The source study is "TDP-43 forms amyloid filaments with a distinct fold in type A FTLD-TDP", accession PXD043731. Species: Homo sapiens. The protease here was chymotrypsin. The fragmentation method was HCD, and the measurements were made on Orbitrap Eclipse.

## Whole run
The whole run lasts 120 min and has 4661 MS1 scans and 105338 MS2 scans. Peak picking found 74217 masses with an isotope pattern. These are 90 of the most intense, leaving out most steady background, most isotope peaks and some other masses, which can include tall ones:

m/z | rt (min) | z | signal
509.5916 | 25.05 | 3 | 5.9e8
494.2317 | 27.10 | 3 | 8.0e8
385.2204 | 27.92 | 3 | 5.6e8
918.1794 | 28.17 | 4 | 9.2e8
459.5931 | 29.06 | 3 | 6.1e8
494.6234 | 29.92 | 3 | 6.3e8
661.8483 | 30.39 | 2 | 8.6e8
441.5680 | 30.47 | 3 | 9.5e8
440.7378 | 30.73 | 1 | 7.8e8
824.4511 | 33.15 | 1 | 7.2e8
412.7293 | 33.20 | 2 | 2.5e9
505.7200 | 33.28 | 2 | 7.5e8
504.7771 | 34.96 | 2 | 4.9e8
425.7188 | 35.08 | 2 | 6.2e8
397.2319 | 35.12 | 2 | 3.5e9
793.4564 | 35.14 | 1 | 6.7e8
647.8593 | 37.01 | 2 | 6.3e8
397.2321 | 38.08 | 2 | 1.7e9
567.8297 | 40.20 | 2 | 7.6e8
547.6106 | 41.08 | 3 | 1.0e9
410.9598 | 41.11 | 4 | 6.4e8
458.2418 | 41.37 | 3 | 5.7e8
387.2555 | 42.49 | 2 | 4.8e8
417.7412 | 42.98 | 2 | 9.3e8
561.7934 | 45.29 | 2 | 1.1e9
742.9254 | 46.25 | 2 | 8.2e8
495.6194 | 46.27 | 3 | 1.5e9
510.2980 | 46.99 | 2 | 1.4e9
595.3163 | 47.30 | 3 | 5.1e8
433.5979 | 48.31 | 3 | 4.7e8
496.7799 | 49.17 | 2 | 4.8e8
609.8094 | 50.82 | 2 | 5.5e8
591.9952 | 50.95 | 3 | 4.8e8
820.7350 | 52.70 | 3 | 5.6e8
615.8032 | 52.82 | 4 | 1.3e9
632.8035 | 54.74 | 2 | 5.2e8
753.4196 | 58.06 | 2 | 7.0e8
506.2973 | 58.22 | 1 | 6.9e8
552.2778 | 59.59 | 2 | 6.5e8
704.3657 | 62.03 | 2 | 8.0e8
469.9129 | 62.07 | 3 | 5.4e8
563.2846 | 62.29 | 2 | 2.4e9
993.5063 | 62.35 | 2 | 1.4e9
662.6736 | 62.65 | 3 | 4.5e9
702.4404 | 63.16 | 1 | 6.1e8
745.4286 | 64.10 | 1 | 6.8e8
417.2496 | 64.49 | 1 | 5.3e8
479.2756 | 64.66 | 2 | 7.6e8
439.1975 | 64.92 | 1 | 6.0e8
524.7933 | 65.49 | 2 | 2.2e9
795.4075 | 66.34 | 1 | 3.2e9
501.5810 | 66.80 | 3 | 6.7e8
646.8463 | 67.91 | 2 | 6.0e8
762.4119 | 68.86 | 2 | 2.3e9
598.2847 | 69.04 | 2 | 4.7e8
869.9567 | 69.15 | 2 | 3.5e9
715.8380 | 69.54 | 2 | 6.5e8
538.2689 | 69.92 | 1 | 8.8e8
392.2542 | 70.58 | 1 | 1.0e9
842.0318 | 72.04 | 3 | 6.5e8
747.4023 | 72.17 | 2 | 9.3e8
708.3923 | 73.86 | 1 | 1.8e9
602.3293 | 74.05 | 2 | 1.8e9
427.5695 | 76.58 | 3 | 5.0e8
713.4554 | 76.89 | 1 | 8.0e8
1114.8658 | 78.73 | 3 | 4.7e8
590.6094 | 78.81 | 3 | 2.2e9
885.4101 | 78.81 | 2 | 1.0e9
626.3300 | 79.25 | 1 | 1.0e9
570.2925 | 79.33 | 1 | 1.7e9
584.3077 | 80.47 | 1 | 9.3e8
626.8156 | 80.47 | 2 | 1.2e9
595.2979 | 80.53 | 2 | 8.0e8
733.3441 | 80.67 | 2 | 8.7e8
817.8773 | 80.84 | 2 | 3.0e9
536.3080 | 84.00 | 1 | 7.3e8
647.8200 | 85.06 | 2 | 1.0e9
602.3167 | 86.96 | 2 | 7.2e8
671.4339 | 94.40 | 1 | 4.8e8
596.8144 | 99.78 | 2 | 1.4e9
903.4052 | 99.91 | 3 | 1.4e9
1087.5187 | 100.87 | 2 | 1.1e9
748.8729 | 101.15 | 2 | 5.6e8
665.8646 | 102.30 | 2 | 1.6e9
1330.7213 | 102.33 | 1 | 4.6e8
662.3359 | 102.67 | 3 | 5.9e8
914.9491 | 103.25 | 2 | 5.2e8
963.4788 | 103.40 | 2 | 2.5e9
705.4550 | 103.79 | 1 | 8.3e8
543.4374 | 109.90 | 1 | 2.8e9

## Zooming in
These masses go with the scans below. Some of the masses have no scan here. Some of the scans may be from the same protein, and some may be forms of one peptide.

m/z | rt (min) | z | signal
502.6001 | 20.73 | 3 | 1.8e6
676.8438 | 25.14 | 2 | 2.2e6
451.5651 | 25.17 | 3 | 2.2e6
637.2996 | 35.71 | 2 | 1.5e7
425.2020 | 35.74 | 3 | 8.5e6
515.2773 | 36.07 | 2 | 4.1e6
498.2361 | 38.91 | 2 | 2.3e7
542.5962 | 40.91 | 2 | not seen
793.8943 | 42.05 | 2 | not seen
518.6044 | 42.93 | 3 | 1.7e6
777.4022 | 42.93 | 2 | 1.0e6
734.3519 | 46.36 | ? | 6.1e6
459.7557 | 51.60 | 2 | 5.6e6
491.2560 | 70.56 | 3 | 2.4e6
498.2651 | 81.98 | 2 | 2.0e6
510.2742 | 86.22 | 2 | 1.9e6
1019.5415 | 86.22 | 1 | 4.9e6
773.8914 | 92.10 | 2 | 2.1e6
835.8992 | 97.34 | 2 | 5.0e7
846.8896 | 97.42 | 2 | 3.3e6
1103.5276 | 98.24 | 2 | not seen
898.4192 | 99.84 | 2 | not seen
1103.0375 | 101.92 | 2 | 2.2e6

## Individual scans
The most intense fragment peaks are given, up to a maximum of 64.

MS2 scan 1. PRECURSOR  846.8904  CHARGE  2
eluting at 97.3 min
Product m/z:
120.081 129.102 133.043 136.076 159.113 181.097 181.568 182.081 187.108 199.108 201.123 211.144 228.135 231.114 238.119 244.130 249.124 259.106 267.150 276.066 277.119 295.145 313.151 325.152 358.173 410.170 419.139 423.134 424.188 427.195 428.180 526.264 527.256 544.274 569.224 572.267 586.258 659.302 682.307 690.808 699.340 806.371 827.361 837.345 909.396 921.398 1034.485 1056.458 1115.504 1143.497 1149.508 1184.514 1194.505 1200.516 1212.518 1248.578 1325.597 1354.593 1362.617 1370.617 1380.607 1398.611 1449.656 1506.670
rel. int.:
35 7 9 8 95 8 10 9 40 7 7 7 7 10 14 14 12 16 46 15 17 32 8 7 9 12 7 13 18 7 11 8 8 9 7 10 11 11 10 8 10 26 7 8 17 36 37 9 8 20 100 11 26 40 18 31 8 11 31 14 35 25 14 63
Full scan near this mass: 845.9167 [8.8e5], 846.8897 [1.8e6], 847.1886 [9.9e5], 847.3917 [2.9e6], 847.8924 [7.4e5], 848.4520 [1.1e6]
What each peak is: y1 (182.081), y8 (921.398), y9 (1034.485), y10 (1149.508), y11 (1248.578), y12 (1362.617), y13 (1449.656), y14 (1506.670), b2 (187.108), b3 (244.130), b6 (544.274), b7 (659.302), b9 (909.396), b10 (1056.458), b11 (1143.497), b12 (1200.516), b14 (1398.611), b4-H2O (313.151), b5-H2O (427.195), b5-NH3 (428.180), b6-H2O (526.264), b14-H2O (1380.607), a2 (159.113), a11 (1115.504), a14 (1370.617), internal-PT-H2O (181.097), internal-PT (199.108), internal-GSN (259.106), internal-VGSN (358.173), imm. F (120.081), imm. Y (136.076)
Suggested sequence: SVGSNVDIDFSGPTIY plus a sodium ion in place of a proton (+21.982 Da), site not determined 90%
Protein: Non-selective voltage-gated ion channel VDAC3 (VDAC3, Q9Y277)

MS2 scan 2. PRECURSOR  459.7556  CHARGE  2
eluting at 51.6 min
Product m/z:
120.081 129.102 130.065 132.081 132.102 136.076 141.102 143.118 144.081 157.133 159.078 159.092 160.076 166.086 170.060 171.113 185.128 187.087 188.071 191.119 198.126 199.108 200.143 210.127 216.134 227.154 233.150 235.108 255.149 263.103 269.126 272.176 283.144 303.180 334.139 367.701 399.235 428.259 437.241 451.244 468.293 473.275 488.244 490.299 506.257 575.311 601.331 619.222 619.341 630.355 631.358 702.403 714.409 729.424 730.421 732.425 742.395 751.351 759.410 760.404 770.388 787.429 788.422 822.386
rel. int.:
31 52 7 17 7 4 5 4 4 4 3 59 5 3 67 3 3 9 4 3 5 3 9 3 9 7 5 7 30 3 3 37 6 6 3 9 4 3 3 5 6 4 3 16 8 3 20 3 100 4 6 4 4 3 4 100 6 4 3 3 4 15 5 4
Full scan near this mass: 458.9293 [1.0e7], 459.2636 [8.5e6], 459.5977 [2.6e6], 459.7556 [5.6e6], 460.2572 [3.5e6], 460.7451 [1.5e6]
What each peak is: y1 (132.102), y2 (233.150), y4 (490.299), y5 (619.341), y6 (732.425), y4-NH3 (473.275), y5-H2O (601.331), y6-H2O (714.409), b6-NH3 (770.388), a2 (272.176), p-NH3²⁺ (451.244), internal-IER (399.235), internal-ERTT (488.244), imm. W (159.092)
Suggested sequence: WIERTTL 99%
Protein: Dedicator of cytokinesis protein 3 (DOCK3, Q8IZD9)

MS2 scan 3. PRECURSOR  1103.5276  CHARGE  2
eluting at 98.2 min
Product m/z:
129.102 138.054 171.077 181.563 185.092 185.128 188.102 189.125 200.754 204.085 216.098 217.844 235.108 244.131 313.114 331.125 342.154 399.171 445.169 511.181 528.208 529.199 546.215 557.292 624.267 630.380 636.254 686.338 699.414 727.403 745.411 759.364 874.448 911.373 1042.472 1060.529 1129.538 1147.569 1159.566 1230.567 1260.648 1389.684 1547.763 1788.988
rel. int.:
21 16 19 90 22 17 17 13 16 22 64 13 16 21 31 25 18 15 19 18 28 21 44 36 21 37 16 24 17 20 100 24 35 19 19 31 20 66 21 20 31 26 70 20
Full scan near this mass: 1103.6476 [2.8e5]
What each peak is: y2 (189.125), y6 (630.380), y7 (745.411), y8 (874.448), y9 (1060.529), y10 (1147.569), y11 (1260.648), y12 (1389.684), y14 (1547.763), b2 (216.098), b3 (331.125), b4 (445.169), b5 (546.215), y7-H2O (727.403), y10-H2O (1129.538), y12-H2O²⁺ (686.338), b3-H2O (313.114), b5-H2O (528.208), b5-NH3 (529.199), b10-NH3 (1042.472), a2 (188.102), internal-LA (185.128), internal-N[Deamidated]K (244.131)
Suggested sequence: NTDNTLGTEISWEN[Deamidated]KLAEGL 98%
Protein: Non-selective voltage-gated ion channel VDAC3 (VDAC3, Q9Y277)

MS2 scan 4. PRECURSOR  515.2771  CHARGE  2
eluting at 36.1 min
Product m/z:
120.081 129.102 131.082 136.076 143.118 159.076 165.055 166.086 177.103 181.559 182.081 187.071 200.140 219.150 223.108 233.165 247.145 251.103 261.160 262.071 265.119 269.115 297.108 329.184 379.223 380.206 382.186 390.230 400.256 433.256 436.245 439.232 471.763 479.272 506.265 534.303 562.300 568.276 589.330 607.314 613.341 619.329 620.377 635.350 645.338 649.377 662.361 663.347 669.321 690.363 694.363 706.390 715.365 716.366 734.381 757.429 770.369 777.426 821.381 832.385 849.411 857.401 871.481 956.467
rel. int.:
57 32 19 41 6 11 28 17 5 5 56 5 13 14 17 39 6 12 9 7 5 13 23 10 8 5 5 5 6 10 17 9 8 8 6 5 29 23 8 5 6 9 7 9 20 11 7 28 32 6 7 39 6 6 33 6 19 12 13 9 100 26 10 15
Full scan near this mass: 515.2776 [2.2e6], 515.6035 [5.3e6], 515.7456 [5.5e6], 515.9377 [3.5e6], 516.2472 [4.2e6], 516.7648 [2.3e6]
What each peak is: y1 (166.086), y2 (223.108), y6 (620.377), y7 (757.429), y7²⁺ (379.223), y9 (871.481), y9²⁺ (436.245), y10²⁺ (471.763), b2 (159.076), b8 (694.363), b7-H2O (619.329), a2 (131.082), imm. F (120.081)
Suggested sequence: SAGGHKVGLGF 99%
Protein: Non-selective voltage-gated ion channel VDAC3 (VDAC3, Q9Y277)
Likely co-fragmented peptide: FIAKEVSTTERTY (3+), giving y1 (182.081), b2 (261.160), y3 (439.232), y4 (568.276), y5 (669.321), y6 (770.369), y7 (857.401), y8 (956.467)

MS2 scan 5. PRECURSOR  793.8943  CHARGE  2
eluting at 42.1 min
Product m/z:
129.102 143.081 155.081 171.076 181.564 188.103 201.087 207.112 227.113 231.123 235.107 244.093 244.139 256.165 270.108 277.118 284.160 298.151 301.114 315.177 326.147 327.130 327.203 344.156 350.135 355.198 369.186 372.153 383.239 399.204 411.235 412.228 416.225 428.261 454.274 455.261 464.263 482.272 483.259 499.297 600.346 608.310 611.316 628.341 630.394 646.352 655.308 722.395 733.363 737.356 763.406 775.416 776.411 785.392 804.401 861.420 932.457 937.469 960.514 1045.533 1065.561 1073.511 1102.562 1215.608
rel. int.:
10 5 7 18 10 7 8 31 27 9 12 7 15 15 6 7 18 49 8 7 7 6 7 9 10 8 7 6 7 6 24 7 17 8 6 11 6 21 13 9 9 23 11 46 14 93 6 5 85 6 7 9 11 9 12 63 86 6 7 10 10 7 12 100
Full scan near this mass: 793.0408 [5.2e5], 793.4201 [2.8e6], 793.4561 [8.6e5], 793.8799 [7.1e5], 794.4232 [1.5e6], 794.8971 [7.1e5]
What each peak is: y8 (937.469), b2 (235.107), b3 (350.135), b7 (737.356), b10 (1065.561), b9-H2O (960.514), a2 (207.112), p-NH3²⁺ (785.392)
Suggested sequence: SFDTAKSKLSQNNF 50%
Protein: Non-selective voltage-gated ion channel VDAC3 (VDAC3, Q9Y277), if the peptide is right

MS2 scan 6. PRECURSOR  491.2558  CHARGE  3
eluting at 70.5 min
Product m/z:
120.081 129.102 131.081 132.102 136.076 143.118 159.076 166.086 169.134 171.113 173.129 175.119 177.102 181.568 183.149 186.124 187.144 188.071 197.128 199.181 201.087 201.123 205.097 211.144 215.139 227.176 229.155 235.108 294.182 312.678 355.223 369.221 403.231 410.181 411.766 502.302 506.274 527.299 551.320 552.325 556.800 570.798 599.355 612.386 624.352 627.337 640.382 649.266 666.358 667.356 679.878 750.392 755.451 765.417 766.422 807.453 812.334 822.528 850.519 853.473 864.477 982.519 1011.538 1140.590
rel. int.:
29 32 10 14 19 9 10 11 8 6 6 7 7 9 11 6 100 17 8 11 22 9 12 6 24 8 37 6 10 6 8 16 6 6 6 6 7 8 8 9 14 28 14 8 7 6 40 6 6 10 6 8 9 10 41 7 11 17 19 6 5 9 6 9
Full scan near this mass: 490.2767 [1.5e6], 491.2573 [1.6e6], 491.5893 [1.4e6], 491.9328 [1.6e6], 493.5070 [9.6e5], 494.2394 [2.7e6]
What each peak is: b2 (159.076), b5 (410.181), b9 (807.453), b10 (864.477), b11 (1011.538), b11²⁺ (506.274), b12 (1140.590), b12²⁺ (570.798), b13²⁺ (627.337), y2-H2O (201.087), a2 (131.081), imm. F (120.081)
Suggested sequence: SAGGHKVGLGFELEA 99%
Protein: Non-selective voltage-gated ion channel VDAC3 (VDAC3, Q9Y277)

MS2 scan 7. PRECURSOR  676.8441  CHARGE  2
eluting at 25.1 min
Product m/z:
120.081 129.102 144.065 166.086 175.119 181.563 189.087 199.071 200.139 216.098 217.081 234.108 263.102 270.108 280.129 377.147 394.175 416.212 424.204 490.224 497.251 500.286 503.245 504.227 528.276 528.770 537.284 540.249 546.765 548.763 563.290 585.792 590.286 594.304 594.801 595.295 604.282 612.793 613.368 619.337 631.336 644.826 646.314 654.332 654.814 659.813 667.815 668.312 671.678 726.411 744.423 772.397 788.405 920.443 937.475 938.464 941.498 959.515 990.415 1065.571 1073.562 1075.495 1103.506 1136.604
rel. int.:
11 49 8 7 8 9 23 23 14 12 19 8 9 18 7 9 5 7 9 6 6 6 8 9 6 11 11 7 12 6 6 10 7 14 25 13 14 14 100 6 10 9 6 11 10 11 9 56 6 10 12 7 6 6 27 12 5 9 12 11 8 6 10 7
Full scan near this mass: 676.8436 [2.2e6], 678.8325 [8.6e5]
What each peak is: y1 (166.086), y2 (280.129), y3 (394.175), y8 (937.475), y9 (1065.571), y10 (1136.604), y11²⁺ (619.337), b2 (217.081), b4 (416.212), b5 (503.245), b6 (631.336), b7 (744.423), b9 (959.515), b10 (1073.562), b10²⁺ (537.284), b11²⁺ (594.304), y2-NH3 (263.102), y3-NH3 (377.147), y8-NH3 (920.443), b2-H2O (199.071), b3-H2O (270.108), b7-H2O (726.411), b9-H2O (941.498), b10-H2O²⁺ (528.276), b10-NH3²⁺ (528.770), b11-NH3²⁺ (585.792), a2 (189.087), imm. F (120.081)
Suggested sequence: DTAKSKLSQNNF 99%
Protein: Non-selective voltage-gated ion channel VDAC3 (VDAC3, Q9Y277)

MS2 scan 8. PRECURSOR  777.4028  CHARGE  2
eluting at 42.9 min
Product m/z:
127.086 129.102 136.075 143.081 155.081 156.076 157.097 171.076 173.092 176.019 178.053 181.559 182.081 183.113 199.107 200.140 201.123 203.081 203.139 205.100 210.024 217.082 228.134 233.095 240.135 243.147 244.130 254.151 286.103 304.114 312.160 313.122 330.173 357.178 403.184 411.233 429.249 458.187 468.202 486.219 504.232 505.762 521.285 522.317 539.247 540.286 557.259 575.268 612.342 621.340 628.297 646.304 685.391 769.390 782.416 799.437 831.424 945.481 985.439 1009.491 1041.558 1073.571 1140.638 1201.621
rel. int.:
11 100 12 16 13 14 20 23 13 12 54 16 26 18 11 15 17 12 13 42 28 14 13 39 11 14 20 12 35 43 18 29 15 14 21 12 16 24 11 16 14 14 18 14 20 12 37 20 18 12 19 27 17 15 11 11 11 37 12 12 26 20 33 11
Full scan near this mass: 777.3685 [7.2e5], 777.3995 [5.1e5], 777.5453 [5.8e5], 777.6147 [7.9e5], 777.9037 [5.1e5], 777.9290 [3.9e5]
What each peak is: y1 (182.081), y2 (313.122), b3 (243.147), b4 (330.173), b5 (429.249), b7 (685.391), b8 (799.437), b10 (1041.558), b10²⁺ (521.285), b11 (1140.638), b12²⁺ (621.340), b4-H2O (312.160), b5-H2O (411.233), b6-NH3 (540.286), b8-NH3 (782.416), b12-H2O²⁺ (612.342), imm. Y (136.075)
Suggested sequence: GGKSVQKNIEVTMY 99%
Protein: Dedicator of cytokinesis protein 3 (DOCK3, Q8IZD9)

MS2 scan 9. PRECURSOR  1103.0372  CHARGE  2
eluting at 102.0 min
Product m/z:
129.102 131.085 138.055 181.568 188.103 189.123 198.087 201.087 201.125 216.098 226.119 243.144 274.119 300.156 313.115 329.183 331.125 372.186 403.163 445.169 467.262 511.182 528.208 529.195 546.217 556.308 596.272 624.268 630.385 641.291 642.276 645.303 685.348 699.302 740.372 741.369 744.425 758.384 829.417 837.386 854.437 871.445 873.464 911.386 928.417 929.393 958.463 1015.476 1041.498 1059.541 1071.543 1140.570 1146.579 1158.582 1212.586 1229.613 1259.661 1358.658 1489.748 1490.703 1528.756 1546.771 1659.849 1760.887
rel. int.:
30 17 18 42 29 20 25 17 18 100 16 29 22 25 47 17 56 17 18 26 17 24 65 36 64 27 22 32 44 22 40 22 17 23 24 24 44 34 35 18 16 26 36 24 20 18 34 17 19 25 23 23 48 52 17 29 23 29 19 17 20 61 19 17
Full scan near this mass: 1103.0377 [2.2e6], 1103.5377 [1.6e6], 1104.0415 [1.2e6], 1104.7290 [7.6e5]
Against scan 3, the neutral mass is about 0.98 Da lighter. Recurring here: scan 3's b2, b3, b4, b5, y2 and y6. Shifted by that mass: scan 3's y7 to 744.425, y8 to 873.464, y9 to 1059.541, y10 to 1146.579, y11 to 1259.661.
What each peak is: y2 (189.123), y6 (630.385), y7 (744.425), y8 (873.464), y9 (1059.541), y10 (1146.579), y11 (1259.661), y13 (1489.748), y14 (1546.771), y15 (1659.849), y16 (1760.887), b2 (216.098), b3 (331.125), b4 (445.169), b5 (546.217), y3-H2O (300.156), y14-H2O (1528.756), b2-H2O (198.087), b3-H2O (313.115), b5-H2O (528.208), b5-NH3 (529.195), b6-H2O (641.291), b6-NH3 (642.276), b7-NH3 (699.302), b9-H2O (928.417), b9-NH3 (929.393), b10-H2O (1041.498), a2 (188.103), internal-AE (201.087), internal-IS (201.125), internal-NK (243.144), internal-SW (274.119), internal-NTL (329.183), internal-ENK (372.186), internal-SWE (403.163)
Suggested sequence: NTDNTLGTEISWENKLAEGL 99%
Protein: Non-selective voltage-gated ion channel VDAC3 (VDAC3, Q9Y277)

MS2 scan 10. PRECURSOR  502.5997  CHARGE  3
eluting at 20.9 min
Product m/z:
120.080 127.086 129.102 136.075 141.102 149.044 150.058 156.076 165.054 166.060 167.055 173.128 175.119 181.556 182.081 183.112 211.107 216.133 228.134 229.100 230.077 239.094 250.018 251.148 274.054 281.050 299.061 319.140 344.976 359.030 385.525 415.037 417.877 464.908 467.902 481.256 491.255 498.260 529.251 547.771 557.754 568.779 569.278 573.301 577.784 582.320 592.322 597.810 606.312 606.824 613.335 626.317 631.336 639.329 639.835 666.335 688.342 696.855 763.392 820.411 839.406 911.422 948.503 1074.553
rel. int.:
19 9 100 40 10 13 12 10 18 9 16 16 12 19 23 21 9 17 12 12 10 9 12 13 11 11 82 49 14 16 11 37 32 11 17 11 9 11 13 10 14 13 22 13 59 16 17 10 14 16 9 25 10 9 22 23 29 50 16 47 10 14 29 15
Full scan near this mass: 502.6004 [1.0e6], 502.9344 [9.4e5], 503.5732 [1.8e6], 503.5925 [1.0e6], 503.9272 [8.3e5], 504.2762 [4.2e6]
What each peak is: y1 (182.081), y2 (319.140), y4 (569.278), y5 (666.335), y6 (763.392), y7 (820.411), y8 (948.503), y10²⁺ (582.320), y11²⁺ (639.835), y12²⁺ (696.855), y12³⁺ (464.908), b2 (228.134), y12-NH3²⁺ (688.342), b2-NH3 (211.107), imm. Y (136.075)
Suggested sequence: LNDSKKGPPHLHY 99%
Protein: Dedicator of cytokinesis protein 3 (DOCK3, Q8IZD9)

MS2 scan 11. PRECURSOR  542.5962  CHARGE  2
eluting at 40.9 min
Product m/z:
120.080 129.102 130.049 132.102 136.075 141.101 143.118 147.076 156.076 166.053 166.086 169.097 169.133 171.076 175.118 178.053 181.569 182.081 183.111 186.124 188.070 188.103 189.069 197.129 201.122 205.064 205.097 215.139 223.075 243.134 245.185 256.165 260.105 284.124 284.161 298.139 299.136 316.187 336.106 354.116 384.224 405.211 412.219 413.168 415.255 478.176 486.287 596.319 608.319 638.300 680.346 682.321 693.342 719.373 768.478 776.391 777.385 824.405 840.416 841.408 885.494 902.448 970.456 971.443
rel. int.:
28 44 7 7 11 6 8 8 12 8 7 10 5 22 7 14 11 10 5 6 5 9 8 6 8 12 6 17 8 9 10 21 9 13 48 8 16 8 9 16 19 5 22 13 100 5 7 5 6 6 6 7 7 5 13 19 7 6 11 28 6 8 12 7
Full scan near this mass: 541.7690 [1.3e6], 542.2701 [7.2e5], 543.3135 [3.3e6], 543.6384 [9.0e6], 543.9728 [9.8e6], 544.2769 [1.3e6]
What each peak is: nothing assigned
Suggested sequence: unidentified

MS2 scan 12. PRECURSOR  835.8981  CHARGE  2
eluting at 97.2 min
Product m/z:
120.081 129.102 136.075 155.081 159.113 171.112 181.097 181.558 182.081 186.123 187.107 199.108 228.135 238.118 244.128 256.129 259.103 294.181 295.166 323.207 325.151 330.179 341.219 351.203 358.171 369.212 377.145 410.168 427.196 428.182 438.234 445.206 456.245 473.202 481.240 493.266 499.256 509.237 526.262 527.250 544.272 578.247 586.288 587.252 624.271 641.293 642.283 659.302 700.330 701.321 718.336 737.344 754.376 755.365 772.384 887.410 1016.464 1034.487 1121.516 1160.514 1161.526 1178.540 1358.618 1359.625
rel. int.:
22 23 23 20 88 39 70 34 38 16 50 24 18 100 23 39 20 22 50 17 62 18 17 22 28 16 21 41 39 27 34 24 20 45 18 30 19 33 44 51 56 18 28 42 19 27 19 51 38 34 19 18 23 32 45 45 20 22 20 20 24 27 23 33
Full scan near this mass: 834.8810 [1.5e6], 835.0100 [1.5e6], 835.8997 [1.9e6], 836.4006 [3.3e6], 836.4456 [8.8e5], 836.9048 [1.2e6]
Against scan 1, the neutral mass is about 21.98 Da lighter. Recurring here: scan 1's b2, b3, b6, b7 and y1. Moved by the same mass: scan 1's b9 to 887.410, b10 to 1034.487, b11 to 1121.516, b12 to 1178.540.
What each peak is: y1 (182.081), y2 (295.166), y4 (493.266), b2 (187.107), b3 (244.128), b5 (445.206), b6 (544.272), b7 (659.302), b8 (772.384), b9 (887.410), b10 (1034.487), b11 (1121.516), b12 (1178.540), b5-H2O (427.196), b5-NH3 (428.182), b6-H2O (526.262), b6-NH3 (527.250), b7-H2O (641.293), b7-NH3 (642.283), b8-H2O (754.376), b8-NH3 (755.365), b10-H2O (1016.464), b12-H2O (1160.514), b12-NH3 (1161.526), b14-H2O (1358.618), b14-NH3 (1359.625), a2 (159.113), internal-GP (155.081), internal-PT-CO (171.112), internal-PT-H2O (181.097), internal-PT (199.108), internal-GPT-H2O (238.118), internal-GPT (256.129), internal-GSN (259.103), internal-VGSN (358.171), internal-GPTI (369.212), imm. F (120.081), imm. Y (136.075)
Suggested sequence: SVGSNVDIDFSGPTIY 99%
Protein: Non-selective voltage-gated ion channel VDAC3 (VDAC3, Q9Y277)

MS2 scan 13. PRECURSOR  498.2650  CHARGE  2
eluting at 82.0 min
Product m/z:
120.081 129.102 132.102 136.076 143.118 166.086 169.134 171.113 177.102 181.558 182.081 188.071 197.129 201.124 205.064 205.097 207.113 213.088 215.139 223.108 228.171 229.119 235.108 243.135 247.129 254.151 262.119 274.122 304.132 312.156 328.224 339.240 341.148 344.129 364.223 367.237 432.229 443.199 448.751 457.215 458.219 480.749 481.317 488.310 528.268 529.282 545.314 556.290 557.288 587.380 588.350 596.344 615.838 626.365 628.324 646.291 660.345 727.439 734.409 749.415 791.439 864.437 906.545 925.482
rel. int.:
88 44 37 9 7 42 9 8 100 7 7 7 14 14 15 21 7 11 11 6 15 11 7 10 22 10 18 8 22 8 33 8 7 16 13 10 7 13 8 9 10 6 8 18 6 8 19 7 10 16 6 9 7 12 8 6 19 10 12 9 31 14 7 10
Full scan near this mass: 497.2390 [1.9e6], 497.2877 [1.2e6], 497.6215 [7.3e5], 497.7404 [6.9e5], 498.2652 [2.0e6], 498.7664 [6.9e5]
What each peak is: y1 (132.102), y2 (247.129), y4 (488.310), y5 (587.380), y6 (734.409), y7 (791.439), b2 (205.097), b3 (262.119), b7 (749.415), b8 (864.437), y2-H2O (229.119), y7-CH4SO (727.439), a2 (177.102), internal-GM[Oxidation] (205.064), internal-VK (228.171), internal-GM[Oxidation]V (304.132), internal-GM[Oxidation]VK (432.229), imm. F (120.081)
Suggested sequence: GFGM[Oxidation]VKIDL 99%
Protein: Non-selective voltage-gated ion channel VDAC3 (VDAC3, Q9Y277)

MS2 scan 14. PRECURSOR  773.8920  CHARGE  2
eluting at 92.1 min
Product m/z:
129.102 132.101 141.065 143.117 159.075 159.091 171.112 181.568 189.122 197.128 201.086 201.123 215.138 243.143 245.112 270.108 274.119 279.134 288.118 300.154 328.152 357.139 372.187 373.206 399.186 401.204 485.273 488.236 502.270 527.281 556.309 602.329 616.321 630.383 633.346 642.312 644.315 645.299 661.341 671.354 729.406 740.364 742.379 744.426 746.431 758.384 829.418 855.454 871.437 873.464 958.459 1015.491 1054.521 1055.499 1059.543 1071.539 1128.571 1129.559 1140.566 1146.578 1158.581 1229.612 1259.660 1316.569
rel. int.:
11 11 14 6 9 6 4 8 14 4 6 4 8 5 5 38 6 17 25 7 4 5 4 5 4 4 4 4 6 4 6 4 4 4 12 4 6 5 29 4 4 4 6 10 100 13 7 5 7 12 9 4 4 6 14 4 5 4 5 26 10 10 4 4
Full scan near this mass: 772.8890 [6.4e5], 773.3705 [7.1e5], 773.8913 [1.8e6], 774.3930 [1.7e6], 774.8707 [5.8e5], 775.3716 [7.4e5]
Compared with scan 9, this peptide measures about 658.29 Da lighter. The peaks in common include that scan's y2, y6, y7, y8, y9, y10 and y11.
What each peak is: y1 (132.101), y2 (189.122), y6 (630.383), y7 (744.426), y8 (873.464), y9 (1059.543), y10 (1146.578), y11 (1259.660), b2 (159.075), b3 (288.118), b4 (401.204), b5 (488.236), b10 (1158.581), b11 (1229.612), y2-H2O (171.112), y3-H2O (300.154), y8-H2O (855.454), y10-H2O (1128.571), y10-NH3 (1129.559), b2-H2O (141.065), b3-H2O (270.108), b10-H2O (1140.566), a4 (373.206), internal-ENK (372.187), internal-ENKL (485.273), imm. W (159.091)
Suggested sequence: GTEISWENKLAEGL 99%
Protein: Non-selective voltage-gated ion channel VDAC3 (VDAC3, Q9Y277)

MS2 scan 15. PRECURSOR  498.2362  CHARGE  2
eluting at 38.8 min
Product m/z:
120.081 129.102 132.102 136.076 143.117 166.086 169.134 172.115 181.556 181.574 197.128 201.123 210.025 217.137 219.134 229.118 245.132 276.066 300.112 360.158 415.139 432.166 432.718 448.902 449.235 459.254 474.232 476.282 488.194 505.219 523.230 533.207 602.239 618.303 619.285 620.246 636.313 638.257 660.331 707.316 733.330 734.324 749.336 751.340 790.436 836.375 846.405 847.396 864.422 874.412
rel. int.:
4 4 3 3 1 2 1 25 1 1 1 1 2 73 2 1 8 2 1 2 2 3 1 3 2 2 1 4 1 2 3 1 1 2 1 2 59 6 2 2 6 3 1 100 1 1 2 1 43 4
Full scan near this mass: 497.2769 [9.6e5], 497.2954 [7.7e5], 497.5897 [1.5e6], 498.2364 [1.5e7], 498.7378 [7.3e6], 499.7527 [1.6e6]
What each peak is: y1 (132.102), y2 (219.134), y4 (476.282), y5 (636.313), y6 (751.340), y7 (864.422), y7²⁺ (432.718), b2 (245.132), b3 (360.158), y2-H2O (201.123), y4-NH3 (459.254), y5-H2O (618.303), y5-NH3 (619.285), y6-H2O (733.330), y7-H2O (846.405), y7-NH3 (847.396), a2 (217.137), internal-LD (229.118), internal-DC[Carbamidomethyl] (276.066), internal-DC[Carbamidomethyl]R (432.166), internal-C[Carbamidomethyl]RTS (505.219)
Suggested sequence: MLDC[Carbamidomethyl]RTSL 99%
Protein: Non-selective voltage-gated ion channel VDAC3 (VDAC3, Q9Y277)

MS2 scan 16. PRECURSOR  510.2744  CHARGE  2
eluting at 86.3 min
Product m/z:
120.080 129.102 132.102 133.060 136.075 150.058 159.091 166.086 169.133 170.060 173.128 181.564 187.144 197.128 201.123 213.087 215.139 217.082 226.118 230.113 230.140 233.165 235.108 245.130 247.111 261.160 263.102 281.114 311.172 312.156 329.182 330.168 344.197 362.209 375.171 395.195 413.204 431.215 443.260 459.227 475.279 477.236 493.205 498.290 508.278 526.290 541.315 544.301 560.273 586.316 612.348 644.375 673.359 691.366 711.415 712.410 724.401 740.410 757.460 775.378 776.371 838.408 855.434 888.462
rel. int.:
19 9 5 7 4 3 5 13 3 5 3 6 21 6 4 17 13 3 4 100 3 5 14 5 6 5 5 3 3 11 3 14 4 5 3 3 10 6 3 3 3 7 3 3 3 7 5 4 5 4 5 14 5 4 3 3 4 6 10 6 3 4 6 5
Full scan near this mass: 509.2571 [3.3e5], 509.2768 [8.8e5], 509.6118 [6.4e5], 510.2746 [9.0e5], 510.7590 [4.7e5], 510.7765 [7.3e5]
What each peak is: y1 (133.060), y2 (230.113), y3 (329.182), b2 (215.139), b3 (330.168), b4 (431.215), b5 (544.301), b6 (691.366), y2-NH3 (213.087), y3-H2O (311.172), y4-NH3 (459.227), b2-H2O (197.128), b3-H2O (312.156), b4-H2O (413.204), b5-H2O (526.290), b6-H2O (673.359), a2 (187.144), internal-DT (217.082), internal-IF-CO (233.165), internal-IF (261.160), internal-FVP (344.197), internal-TIF (362.209), internal-DTIF (477.236), imm. F (120.080)
Suggested sequence: TLDTIFVPN 99%
Protein: Non-selective voltage-gated ion channel VDAC3 (VDAC3, Q9Y277)

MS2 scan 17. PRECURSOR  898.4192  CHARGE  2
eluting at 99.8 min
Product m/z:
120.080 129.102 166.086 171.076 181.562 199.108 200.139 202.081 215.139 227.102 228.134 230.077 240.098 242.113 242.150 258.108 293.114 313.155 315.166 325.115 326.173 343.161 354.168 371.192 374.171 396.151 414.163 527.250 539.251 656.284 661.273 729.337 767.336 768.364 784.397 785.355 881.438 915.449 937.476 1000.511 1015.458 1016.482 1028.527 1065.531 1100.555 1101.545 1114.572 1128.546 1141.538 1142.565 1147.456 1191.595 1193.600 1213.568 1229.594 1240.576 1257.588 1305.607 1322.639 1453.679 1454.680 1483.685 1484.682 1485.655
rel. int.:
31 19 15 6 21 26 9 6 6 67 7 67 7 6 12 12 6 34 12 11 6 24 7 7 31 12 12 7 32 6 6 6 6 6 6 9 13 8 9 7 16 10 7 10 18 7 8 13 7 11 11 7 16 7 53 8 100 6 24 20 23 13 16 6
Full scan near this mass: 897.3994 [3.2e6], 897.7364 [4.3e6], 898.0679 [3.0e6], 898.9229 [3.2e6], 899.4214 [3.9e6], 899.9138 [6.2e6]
What each peak is: y1 (166.086), y2 (313.155), y4 (539.251), y7 (937.476), y8 (1065.531), y9 (1193.600), y10 (1322.639), y11 (1453.679), b2 (230.077), b3 (343.161), b8 (1015.458), b9 (1128.546), b10 (1257.588), b12 (1483.685), y10-NH3 (1305.607), a2 (202.081), a3 (315.166), a9 (1100.555), a10 (1229.594), internal-EP-CO (199.108), internal-NI-CO (200.139), internal-EP (227.102), internal-NI (228.134), internal-EQ-H2O (240.098), internal-EQ (258.108), internal-IME (374.171), imm. F (120.080), y11 isotope (1454.680), b12 isotope (1484.682)
Suggested sequence: DNIMEQQRLEPEFF 99%
Protein: Dedicator of cytokinesis protein 3 (DOCK3, Q8IZD9)

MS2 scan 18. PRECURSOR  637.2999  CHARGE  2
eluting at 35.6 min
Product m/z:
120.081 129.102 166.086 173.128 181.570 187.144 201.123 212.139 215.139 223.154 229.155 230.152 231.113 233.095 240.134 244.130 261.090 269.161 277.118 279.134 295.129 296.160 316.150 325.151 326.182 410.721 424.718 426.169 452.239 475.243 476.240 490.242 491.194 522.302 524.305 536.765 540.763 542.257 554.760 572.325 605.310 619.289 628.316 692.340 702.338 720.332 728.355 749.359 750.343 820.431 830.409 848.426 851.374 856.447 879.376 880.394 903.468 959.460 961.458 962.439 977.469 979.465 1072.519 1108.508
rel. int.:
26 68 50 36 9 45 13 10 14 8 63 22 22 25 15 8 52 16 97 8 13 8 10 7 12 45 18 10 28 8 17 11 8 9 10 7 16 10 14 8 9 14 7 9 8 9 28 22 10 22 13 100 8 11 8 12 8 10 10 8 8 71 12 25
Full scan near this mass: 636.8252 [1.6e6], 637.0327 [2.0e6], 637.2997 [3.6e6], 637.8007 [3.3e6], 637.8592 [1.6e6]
What each peak is: y1 (166.086), y2 (295.129), y3 (426.169), b2 (230.152), b5 (605.310), b6 (692.340), b7 (749.359), b8 (848.426), b8²⁺ (424.718), b9 (979.465), b9²⁺ (490.242), b10 (1108.508), b10²⁺ (554.760), y2-H2O (277.118), b2-H2O (212.139), b9-H2O (961.458), b9-NH3 (962.439), a8 (820.431), internal-ME-CO (233.095), internal-SGV (244.130), internal-ME (261.090), imm. F (120.081)
Suggested sequence: KTKSC[Carbamidomethyl]SGVMEF 99%
Protein: a variant or close relative of Non-selective voltage-gated ion channel VDAC3 (VDAC3, Q9Y277)

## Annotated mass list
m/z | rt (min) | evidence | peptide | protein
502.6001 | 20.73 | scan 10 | LNDSKKGPPHLHY | DOCK3
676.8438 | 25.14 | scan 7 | DTAKSKLSQNNF | VDAC3
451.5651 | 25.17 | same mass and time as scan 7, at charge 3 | DTAKSKLSQNNF | VDAC3
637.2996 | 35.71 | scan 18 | KTKSC[Carbamidomethyl]SGVMEF | a variant or close relative of VDAC3
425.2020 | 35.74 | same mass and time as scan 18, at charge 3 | KTKSC[Carbamidomethyl]SGVMEF | a variant or close relative of VDAC3
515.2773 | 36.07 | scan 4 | SAGGHKVGLGF | VDAC3
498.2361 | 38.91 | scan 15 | MLDC[Carbamidomethyl]RTSL | VDAC3
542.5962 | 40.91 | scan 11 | unassigned | -
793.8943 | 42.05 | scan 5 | SFDTAKSKLSQNNF (only a guess) | VDAC3, if the peptide is right
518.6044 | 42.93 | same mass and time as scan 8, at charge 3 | GGKSVQKNIEVTMY | DOCK3
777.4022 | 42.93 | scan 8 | GGKSVQKNIEVTMY | DOCK3
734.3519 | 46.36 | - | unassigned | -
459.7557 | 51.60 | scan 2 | WIERTTL | DOCK3
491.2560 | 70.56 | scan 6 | SAGGHKVGLGFELEA | VDAC3
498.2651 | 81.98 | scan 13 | GFGM[Oxidation]VKIDL | VDAC3
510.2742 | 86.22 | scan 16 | TLDTIFVPN | VDAC3
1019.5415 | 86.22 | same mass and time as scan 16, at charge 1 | TLDTIFVPN | VDAC3
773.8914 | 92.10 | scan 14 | GTEISWENKLAEGL | VDAC3
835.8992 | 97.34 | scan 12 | SVGSNVDIDFSGPTIY | VDAC3
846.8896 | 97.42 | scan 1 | SVGSNVDIDFSGPTIY with a sodium ion in place of a proton (+21.982 Da); the site is not settled | VDAC3
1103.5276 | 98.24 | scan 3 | NTDNTLGTEISWEN[Deamidated]KLAEGL | VDAC3
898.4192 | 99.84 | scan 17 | DNIMEQQRLEPEFF | DOCK3
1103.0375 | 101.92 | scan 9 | NTDNTLGTEISWENKLAEGL | VDAC3

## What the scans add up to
- Scans 1, 3, 4, 6, 7, 9, 12, 13, 14, 15, 16 and 18: 10 peptides of Non-selective voltage-gated ion channel VDAC3 (VDAC3, Q9Y277) or of its close relatives. Scan 5 may belong here too.
- Scans 2, 8, 10 and 17: 4 peptides of Dedicator of cytokinesis protein 3 (DOCK3, Q8IZD9). These scans cover residues 301-313, 436-449, 1342-1355 and 1475-1481 of its 2030 residues.